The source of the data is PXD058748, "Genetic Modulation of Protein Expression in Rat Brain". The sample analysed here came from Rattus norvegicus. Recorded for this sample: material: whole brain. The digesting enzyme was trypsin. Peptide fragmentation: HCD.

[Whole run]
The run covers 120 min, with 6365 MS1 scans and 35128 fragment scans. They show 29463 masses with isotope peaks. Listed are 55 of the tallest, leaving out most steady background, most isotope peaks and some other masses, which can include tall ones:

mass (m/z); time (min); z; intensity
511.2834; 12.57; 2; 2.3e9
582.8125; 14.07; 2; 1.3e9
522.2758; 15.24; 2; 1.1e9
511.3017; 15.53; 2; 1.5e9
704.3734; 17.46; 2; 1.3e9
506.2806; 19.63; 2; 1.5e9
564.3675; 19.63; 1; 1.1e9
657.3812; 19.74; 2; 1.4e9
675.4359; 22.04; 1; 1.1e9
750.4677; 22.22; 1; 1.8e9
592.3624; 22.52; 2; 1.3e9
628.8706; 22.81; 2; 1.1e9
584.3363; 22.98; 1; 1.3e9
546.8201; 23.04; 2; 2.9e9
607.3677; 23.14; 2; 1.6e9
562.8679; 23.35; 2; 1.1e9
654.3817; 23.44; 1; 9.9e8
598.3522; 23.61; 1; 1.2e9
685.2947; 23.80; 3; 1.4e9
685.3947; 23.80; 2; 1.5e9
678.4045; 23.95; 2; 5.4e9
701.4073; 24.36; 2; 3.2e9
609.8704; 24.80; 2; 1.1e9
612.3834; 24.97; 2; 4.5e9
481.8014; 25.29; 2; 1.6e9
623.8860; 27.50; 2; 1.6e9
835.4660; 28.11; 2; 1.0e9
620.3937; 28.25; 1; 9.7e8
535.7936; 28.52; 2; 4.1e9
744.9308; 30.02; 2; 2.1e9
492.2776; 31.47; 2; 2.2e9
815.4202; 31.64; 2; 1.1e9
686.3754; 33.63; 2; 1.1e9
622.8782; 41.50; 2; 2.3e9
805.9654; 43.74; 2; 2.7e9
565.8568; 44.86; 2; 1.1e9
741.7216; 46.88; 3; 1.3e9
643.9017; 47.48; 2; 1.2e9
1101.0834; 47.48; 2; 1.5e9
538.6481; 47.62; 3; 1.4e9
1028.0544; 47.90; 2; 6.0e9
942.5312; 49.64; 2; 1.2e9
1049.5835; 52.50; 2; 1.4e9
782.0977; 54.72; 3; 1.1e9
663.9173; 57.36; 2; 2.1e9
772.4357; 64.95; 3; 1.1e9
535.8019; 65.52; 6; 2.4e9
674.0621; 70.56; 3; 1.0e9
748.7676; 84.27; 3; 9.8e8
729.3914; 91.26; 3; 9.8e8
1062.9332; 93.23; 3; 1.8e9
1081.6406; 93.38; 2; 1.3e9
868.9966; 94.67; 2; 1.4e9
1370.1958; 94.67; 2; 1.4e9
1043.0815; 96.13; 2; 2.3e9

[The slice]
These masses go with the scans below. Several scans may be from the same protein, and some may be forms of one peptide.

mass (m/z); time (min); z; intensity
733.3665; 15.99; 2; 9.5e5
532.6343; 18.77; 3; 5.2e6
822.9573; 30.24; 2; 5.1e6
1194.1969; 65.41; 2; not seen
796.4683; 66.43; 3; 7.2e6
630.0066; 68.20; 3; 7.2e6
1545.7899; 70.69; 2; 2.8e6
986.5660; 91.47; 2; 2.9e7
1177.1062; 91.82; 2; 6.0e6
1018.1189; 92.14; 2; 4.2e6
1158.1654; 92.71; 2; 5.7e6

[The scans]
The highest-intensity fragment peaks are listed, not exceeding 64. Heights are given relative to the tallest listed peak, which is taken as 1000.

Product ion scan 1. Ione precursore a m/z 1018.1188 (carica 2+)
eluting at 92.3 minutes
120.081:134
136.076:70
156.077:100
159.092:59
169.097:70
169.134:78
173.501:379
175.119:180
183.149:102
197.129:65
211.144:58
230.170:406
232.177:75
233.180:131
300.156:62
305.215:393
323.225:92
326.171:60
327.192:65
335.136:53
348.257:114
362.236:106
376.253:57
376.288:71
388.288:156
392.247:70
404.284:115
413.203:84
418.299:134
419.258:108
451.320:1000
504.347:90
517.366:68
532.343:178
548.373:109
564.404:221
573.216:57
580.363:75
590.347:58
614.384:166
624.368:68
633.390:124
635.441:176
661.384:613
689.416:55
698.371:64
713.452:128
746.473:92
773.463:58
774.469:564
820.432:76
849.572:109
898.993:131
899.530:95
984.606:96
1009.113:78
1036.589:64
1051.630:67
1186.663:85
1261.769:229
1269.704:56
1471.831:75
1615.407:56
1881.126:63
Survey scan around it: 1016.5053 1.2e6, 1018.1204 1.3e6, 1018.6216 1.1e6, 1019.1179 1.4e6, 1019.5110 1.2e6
Ranked matches:
1. (tmtpro)-GGLELPLSDTLAIK(tmtpro): very high
Fragment annotation: 451.320 -> y1+, 564.404 -> y2+, 635.441 -> y3+, 849.572 -> y5+, 1051.630 -> y7+, 1261.769 -> y9+, 362.236 -> b1+, 419.258 -> b2+, 532.343 -> b3+, 661.384 -> b4+, 774.469 -> b5+, 984.606 -> b7+, 1186.663 -> b9+, 1471.831 -> b12+, 1269.704 -> b10-H2O+, 504.347 -> a3+, 633.390 -> a4+, 746.473 -> a5+, 1009.113 -> precursor-H2O++, 183.149 -> internal LP-CO, 211.144 -> internal LP, 300.156 -> internal GLE, 413.203 -> internal PLSD, 305.215 -> tag ion

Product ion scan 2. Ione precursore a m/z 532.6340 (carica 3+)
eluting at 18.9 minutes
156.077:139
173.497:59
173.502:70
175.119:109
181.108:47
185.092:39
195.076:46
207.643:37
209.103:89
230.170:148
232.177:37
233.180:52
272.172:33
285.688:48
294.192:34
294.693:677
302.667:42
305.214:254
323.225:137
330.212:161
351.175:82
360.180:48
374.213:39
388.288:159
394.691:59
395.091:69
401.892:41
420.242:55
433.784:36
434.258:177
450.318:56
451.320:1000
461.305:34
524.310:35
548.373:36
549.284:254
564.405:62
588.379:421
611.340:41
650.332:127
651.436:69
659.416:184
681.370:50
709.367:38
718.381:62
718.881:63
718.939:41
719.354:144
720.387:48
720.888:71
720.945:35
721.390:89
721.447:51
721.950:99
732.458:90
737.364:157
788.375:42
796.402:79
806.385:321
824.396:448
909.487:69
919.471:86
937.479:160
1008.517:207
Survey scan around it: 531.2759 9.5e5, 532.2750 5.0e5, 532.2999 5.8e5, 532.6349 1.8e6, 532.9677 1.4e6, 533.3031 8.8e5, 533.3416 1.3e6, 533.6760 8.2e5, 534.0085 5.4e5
Ranked matches:
1. (tmtpro)-EDTSSLAHK(tmtpro): very high
Fragment annotation: 451.320 -> y1+, 588.379 -> y2+, 294.693 -> y2++, 659.416 -> y3+, 330.212 -> y3++, 524.310 -> y7++, 434.258 -> b1+, 549.284 -> b2+, 650.332 -> b3+, 737.364 -> b4+, 824.396 -> b5+, 937.479 -> b6+, 1008.517 -> b7+, 719.354 -> b4-H2O+, 806.385 -> b5-H2O+, 919.471 -> b6-H2O+, 709.367 -> a4+, 796.402 -> a5+, 909.487 -> a6+, 181.108 -> internal AH-CO, 209.103 -> internal AH, 305.214 -> tag ion

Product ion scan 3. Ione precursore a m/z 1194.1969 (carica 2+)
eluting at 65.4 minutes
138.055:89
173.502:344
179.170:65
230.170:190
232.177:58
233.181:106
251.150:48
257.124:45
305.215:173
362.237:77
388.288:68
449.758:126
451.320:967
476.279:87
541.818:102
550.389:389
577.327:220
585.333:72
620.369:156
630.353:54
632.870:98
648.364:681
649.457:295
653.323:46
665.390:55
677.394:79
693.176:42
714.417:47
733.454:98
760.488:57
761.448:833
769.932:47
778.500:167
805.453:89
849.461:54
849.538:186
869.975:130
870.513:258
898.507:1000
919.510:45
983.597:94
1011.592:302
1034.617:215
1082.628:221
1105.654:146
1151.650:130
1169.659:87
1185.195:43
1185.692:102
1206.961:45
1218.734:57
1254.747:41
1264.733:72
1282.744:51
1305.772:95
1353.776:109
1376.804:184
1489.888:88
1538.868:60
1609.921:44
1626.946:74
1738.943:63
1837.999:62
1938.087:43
Ranked matches:
1. (tmtpro)-GNTALHIASLAGQAEVVK(tmtpro): very high
Fragment annotation: 451.320 -> y1+, 550.389 -> y2+, 649.457 -> y3+, 778.500 -> y4+, 849.538 -> y5+, 1034.617 -> y7+, 1105.654 -> y8+, 1218.734 -> y9+, 1305.772 -> y10+, 1376.804 -> y11+, 1489.888 -> y12+, 1626.946 -> y13+, 870.513 -> y14++, 362.237 -> b1+, 476.279 -> b2+, 577.327 -> b3+, 648.364 -> b4+, 761.448 -> b5+, 898.507 -> b6+, 1011.592 -> b7+, 1082.628 -> b8+, 1169.659 -> b9+, 585.333 -> b9++, 1282.744 -> b10+, 1353.776 -> b11+, 677.394 -> b11++, 1538.868 -> b13+, 769.932 -> b13++, 805.453 -> b14++, 1738.943 -> b15+, 869.975 -> b15++, 1837.999 -> b16+, 919.510 -> b16++, 760.488 -> y4-H2O+, 630.353 -> b4-H2O+, 1151.650 -> b9-H2O+, 1264.733 -> b10-H2O+, 632.870 -> b10-H2O++, 620.369 -> a4+, 733.454 -> a5+, 983.597 -> a7+, 1254.747 -> a10+, 1185.195 -> precursor-H2O++, 1185.692 -> precursor-NH3++, 251.150 -> internal LH, 257.124 -> internal AGQ, 305.215 -> tag ion

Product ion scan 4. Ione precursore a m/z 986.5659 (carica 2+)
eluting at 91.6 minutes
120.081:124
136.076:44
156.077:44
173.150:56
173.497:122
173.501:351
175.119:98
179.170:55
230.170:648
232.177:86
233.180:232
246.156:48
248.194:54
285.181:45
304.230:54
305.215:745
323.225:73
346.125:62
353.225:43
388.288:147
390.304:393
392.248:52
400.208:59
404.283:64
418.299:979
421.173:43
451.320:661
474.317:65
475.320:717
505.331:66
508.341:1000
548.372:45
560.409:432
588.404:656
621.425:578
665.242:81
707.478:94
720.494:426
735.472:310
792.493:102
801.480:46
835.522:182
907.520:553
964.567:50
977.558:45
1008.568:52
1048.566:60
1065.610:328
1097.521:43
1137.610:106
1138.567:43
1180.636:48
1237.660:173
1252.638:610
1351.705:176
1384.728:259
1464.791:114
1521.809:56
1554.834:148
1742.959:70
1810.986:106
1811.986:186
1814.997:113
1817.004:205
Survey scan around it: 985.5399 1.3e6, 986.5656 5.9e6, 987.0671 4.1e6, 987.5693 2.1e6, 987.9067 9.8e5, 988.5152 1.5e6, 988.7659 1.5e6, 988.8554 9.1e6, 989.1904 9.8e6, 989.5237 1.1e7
Ranked matches:
1. (tmtpro)-LGIFGDTEDVLGK(tmtpro): very high
Fragment annotation: 451.320 -> y1+, 508.341 -> y2+, 621.425 -> y3+, 720.494 -> y4+, 835.522 -> y5+, 964.567 -> y6+, 1065.610 -> y7+, 1180.636 -> y8+, 1237.660 -> y9+, 1384.728 -> y10+, 1554.834 -> y12+, 418.299 -> b1+, 475.320 -> b2+, 588.404 -> b3+, 735.472 -> b4+, 792.493 -> b5+, 907.520 -> b6+, 1008.568 -> b7+, 1137.610 -> b8+, 1252.638 -> b9+, 1351.705 -> b10+, 1464.791 -> b11+, 1521.809 -> b12+, 390.304 -> a1+, 560.409 -> a3+, 707.478 -> a4+, 977.558 -> precursor-H2O++, 346.125 -> internal DTE, 421.173 -> internal FGDT, 120.081 -> Imm-F, 305.215 -> tag ion

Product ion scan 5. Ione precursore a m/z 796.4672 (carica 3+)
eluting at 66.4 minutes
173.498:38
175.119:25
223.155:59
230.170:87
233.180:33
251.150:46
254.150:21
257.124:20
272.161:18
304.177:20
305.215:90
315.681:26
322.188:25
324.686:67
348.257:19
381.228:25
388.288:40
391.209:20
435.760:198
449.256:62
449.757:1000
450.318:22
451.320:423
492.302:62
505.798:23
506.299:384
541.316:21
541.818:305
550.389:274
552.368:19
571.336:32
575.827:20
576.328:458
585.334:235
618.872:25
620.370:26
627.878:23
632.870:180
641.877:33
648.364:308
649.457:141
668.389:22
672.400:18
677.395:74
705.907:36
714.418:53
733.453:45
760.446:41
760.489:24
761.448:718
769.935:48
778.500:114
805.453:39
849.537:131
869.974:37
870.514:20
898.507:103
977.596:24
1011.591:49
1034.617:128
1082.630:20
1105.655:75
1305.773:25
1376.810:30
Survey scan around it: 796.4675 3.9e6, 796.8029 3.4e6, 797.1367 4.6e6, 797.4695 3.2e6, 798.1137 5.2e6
Same neutral mass as scan 3, at another charge. Shared peaks include scan 3's y3+, y4+, y5+, y7+, y8+, y10+, y11+ and y14++.
Ranked matches:
1. (tmtpro)-GNTALHIASLAGQAEVVK(tmtpro): very high
Fragment annotation: 451.320 -> y1+, 550.389 -> y2+, 649.457 -> y3+, 778.500 -> y4+, 849.537 -> y5+, 977.596 -> y6+, 1034.617 -> y7+, 1105.655 -> y8+, 1305.773 -> y10+, 1376.810 -> y11+, 870.514 -> y14++, 648.364 -> b4+, 761.448 -> b5+, 898.507 -> b6+, 449.757 -> b6++, 1011.591 -> b7+, 506.299 -> b7++, 1082.630 -> b8+, 541.818 -> b8++, 585.334 -> b9++, 641.877 -> b10++, 677.395 -> b11++, 705.907 -> b12++, 769.935 -> b13++, 805.453 -> b14++, 869.974 -> b15++, 760.489 -> y4-H2O+, 576.328 -> b9-H2O++, 632.870 -> b10-H2O++, 668.389 -> b11-H2O++, 620.370 -> a4+, 733.453 -> a5+, 223.155 -> internal LH-CO, 251.150 -> internal LH, 254.150 -> internal IAS-H2O, 257.124 -> internal AGQ, 272.161 -> internal IAS, 322.188 -> internal ALH, 305.215 -> tag ion

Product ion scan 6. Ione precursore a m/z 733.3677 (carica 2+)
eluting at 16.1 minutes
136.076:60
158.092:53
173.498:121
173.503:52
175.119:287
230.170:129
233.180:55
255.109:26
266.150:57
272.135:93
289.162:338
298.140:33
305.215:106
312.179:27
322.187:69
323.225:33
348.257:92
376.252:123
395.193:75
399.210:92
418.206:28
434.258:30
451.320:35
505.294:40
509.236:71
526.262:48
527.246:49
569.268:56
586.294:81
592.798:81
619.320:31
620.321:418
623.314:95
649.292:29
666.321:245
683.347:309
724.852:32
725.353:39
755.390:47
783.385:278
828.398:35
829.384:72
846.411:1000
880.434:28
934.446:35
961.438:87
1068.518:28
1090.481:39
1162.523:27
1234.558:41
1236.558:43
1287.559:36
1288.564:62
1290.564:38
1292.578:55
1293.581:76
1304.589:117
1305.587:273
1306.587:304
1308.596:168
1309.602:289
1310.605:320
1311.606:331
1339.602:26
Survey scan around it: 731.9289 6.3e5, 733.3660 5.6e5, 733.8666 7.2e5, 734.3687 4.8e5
Ranked matches:
1. (tmtpro)-AEDYPPAENR: very high
Fragment annotation: 175.119 -> y1+, 289.162 -> y2+, 418.206 -> y3+, 586.294 -> y5+, 683.347 -> y6+, 846.411 -> y7+, 961.438 -> y8+, 1090.481 -> y9+, 376.252 -> b1+, 505.294 -> b2+, 620.321 -> b3+, 783.385 -> b4+, 880.434 -> b5+, 158.092 -> y1-NH3+, 272.135 -> y2-NH3+, 569.268 -> y5-NH3+, 666.321 -> y6-NH3+, 828.398 -> y7-H2O+, 829.384 -> y7-NH3+, 348.257 -> a1+, 755.390 -> a4+, 724.852 -> precursor-NH3++, 266.150 -> internal PPA, 298.140 -> internal PAE, 395.193 -> internal PPAE, 509.236 -> internal PPAEN, 136.076 -> Imm-Y, 305.215 -> tag ion, 725.353 -> precursor-NH3++ isotope

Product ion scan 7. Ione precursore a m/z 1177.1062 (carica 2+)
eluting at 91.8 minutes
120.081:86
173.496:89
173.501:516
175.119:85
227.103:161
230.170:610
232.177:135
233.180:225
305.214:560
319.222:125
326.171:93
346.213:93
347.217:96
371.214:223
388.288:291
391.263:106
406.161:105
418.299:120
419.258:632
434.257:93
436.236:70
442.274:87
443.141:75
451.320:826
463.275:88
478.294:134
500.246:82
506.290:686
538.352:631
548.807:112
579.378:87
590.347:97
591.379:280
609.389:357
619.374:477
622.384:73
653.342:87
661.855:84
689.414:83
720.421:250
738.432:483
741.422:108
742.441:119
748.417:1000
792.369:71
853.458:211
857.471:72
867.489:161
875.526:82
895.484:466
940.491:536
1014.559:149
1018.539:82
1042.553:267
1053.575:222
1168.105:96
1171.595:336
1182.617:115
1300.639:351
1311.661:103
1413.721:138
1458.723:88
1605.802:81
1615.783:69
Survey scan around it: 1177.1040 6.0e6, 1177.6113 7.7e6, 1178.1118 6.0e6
Ranked matches:
1. (tmtpro)-NSIEFFEEISDEASK(tmtpro): very high
Fragment annotation: 451.320 -> y1+, 538.352 -> y2+, 609.389 -> y3+, 738.432 -> y4+, 853.458 -> y5+, 940.491 -> y6+, 1053.575 -> y7+, 1182.617 -> y8+, 1311.661 -> y9+, 1458.723 -> y10+, 1605.802 -> y11+, 419.258 -> b1+, 506.290 -> b2+, 619.374 -> b3+, 748.417 -> b4+, 895.484 -> b5+, 1042.553 -> b6+, 1171.595 -> b7+, 1300.639 -> b8+, 1413.721 -> b9+, 1615.783 -> b11+, 720.421 -> y4-H2O+, 391.263 -> a1+, 478.294 -> a2+, 591.379 -> a3+, 867.489 -> a5+, 1014.559 -> a6+, 1168.105 -> precursor-H2O++, 406.161 -> internal FEE, 120.081 -> Imm-F, 305.214 -> tag ion

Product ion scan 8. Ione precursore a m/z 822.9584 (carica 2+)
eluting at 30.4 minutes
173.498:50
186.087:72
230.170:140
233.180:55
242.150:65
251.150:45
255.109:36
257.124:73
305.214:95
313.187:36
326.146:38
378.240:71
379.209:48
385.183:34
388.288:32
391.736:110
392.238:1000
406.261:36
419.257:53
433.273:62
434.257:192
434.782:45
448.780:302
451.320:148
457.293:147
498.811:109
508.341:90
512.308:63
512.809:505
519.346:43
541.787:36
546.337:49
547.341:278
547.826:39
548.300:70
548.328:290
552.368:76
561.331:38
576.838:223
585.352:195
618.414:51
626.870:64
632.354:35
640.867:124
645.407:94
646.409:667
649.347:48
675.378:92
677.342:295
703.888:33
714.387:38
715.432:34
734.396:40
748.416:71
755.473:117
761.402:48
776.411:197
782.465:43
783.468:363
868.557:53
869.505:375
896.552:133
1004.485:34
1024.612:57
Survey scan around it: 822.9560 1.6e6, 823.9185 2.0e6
Ranked matches:
1. (tmtpro)-NEEVPGYTK(tmtpro): very high
Fragment annotation: 451.320 -> y1+, 552.368 -> y2+, 715.432 -> y3+, 869.505 -> y5+, 419.257 -> b1+, 548.300 -> b2+, 677.342 -> b3+, 776.411 -> b4+, 649.347 -> a3+, 748.416 -> a4+, 305.214 -> tag ion

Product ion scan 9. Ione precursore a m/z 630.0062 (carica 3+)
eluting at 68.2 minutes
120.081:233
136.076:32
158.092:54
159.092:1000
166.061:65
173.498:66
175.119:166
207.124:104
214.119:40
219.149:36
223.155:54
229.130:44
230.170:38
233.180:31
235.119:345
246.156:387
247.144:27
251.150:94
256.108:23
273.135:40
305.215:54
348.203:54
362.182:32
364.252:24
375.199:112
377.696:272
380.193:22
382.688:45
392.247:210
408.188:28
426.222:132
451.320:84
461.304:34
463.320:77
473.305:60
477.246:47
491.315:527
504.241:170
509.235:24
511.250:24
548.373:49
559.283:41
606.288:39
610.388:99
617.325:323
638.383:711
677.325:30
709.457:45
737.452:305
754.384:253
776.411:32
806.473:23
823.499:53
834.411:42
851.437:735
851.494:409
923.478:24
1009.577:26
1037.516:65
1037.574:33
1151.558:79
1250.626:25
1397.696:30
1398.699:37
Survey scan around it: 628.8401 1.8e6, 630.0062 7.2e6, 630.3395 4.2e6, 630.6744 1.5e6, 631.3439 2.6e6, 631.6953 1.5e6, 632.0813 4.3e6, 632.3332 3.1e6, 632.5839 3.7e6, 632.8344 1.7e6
Ranked matches:
1. (tmtpro)-SVFVNWPHLEEAR: very high
Fragment annotation: 175.119 -> y1+, 246.156 -> y2+, 375.199 -> y3+, 504.241 -> y4+, 617.325 -> y5+, 754.384 -> y6+, 377.696 -> y6++, 851.437 -> y7+, 426.222 -> y7++, 1037.516 -> y8+, 1151.558 -> y9+, 1250.626 -> y10+, 1397.696 -> y11+, 392.247 -> b1+, 491.315 -> b2+, 638.383 -> b3+, 737.452 -> b4+, 851.494 -> b5+, 1037.574 -> b6+, 158.092 -> y1-NH3+, 229.130 -> y2-NH3+, 834.411 -> y7-NH3+, 473.305 -> b2-H2O+, 364.252 -> a1+, 463.320 -> a2+, 610.388 -> a3+, 709.457 -> a4+, 823.499 -> a5+, 1009.577 -> a6+, 207.124 -> internal PH-CO, 214.119 -> internal VN, 219.149 -> internal VF-CO, 223.155 -> internal HL-CO, 235.119 -> internal PH, 247.144 -> internal VF, 251.150 -> internal HL, 348.203 -> internal PHL, 362.182 -> internal HLE-H2O, 380.193 -> internal HLE, 477.246 -> internal PHLE, 509.235 -> internal HLEE, 606.288 -> internal PHLEE, 677.325 -> internal PHLEEA, 120.081 -> Imm-F, 159.092 -> Imm-W, 305.215 -> tag ion, 1398.699 -> y11+ isotope

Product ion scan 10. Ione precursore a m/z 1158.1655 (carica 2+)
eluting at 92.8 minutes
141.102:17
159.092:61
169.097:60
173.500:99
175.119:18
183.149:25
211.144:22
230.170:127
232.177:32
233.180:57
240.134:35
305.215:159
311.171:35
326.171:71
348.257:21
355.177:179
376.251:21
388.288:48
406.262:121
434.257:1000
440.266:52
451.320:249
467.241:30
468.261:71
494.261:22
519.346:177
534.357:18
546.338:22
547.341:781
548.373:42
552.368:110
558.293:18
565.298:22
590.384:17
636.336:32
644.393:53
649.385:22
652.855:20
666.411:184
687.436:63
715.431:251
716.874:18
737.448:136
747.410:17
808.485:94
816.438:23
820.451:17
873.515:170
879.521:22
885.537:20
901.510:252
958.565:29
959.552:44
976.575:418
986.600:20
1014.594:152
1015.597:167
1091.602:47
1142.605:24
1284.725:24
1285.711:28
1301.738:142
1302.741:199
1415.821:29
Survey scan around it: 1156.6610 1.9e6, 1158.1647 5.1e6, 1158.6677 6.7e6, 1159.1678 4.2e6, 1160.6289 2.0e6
Ranked matches:
1. (tmtpro)-EIPAWIPLDPAAANTK(tmtpro): very high
Fragment annotation: 451.320 -> y1+, 552.368 -> y2+, 666.411 -> y3+, 737.448 -> y4+, 808.485 -> y5+, 879.521 -> y6+, 976.575 -> y7+, 1091.602 -> y8+, 1301.738 -> y10+, 434.257 -> b1+, 547.341 -> b2+, 644.393 -> b3+, 715.431 -> b4+, 901.510 -> b5+, 1014.594 -> b6+, 534.357 -> y2-H2O+, 649.385 -> y3-NH3+, 958.565 -> y7-H2O+, 959.552 -> y7-NH3+, 406.262 -> a1+, 519.346 -> a2+, 687.436 -> a4+, 873.515 -> a5+, 986.600 -> a6+, 141.102 -> internal PA-CO, 169.097 -> internal PA, 183.149 -> internal IP-CO, 211.144 -> internal IP, 240.134 -> internal PAA, 311.171 -> internal PAAA, 326.171 -> internal PLD, 355.177 -> internal PAW, 468.261 -> internal IPAW, 494.261 -> internal PLDPA, 565.298 -> internal PLDPAA, 159.092 -> Imm-W, 305.215 -> tag ion, 1015.597 -> b6+ isotope, 1302.741 -> y10+ isotope

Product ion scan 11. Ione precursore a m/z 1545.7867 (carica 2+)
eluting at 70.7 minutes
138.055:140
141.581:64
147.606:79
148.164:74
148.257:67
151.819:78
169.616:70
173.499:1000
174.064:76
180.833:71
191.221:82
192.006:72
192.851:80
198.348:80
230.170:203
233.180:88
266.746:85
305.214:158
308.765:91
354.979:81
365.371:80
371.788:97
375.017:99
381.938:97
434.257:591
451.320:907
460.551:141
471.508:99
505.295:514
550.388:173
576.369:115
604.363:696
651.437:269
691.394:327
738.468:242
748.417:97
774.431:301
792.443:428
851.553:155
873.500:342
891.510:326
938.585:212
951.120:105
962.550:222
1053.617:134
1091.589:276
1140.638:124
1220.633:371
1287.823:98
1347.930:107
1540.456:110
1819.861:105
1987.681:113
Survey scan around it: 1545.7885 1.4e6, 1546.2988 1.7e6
Ranked matches:
1. (tmtpro)-EAVSTVAEEPATM(ox)QWSDSLSTVK(tmtpro): very high
Fragment annotation: 451.320 -> y1+, 550.388 -> y2+, 651.437 -> y3+, 738.468 -> y4+, 851.553 -> y5+, 938.585 -> y6+, 1053.617 -> y7+, 1140.638 -> y8+, 434.257 -> b1+, 505.295 -> b2+, 604.363 -> b3+, 691.394 -> b4+, 792.443 -> b5+, 891.510 -> b6+, 962.550 -> b7+, 1091.589 -> b8+, 1220.633 -> b9+, 774.431 -> b5-H2O+, 873.500 -> b6-H2O+, 576.369 -> a3+, 305.214 -> tag ion

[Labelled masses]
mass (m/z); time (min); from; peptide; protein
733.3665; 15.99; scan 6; (tmtpro)-AEDYPPAENR; Abcd2
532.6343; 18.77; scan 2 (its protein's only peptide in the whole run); (tmtpro)-EDTSSLAHK(tmtpro); Mfsd4a (rests on one peptide)
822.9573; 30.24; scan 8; (tmtpro)-NEEVPGYTK(tmtpro); Xrn1
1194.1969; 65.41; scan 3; (tmtpro)-GNTALHIASLAGQAEVVK(tmtpro); Ank2
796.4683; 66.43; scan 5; (tmtpro)-GNTALHIASLAGQAEVVK(tmtpro); Ank2
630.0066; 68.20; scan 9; (tmtpro)-SVFVNWPHLEEAR; Xrn1
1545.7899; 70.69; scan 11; (tmtpro)-EAVSTVAEEPATM(ox)QWSDSLSTVK(tmtpro); Ank2
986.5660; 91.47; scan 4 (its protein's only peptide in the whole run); (tmtpro)-LGIFGDTEDVLGK(tmtpro); Atp2a3 (rests on one peptide)
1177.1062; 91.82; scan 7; (tmtpro)-NSIEFFEEISDEASK(tmtpro); Ank2
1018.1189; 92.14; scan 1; (tmtpro)-GGLELPLSDTLAIK(tmtpro); Abcd2
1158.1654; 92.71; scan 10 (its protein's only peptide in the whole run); (tmtpro)-EIPAWIPLDPAAANTK(tmtpro); Azgp1 (rests on one peptide)

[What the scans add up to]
- Scans 1 and 6: 2 peptides of ATP-binding cassette sub-family D member 2 (Abcd2, Q9QY44). These scans cover residues 54-63 and 456-469 of its 741 residues.
- Scans 3, 5, 7 and 11: 3 peptides of Ankyrin 2 (Ank2, F1M5N3). These scans cover residues 93-110, 3175-3197 and 3428-3442 of its 4017 residues.
- Scans 8 and 9: 2 peptides of 5'-3' exoribonuclease 1 (Xrn1, D4ABN8). These scans cover residues 714-726 and 963-971 of its 1719 residues.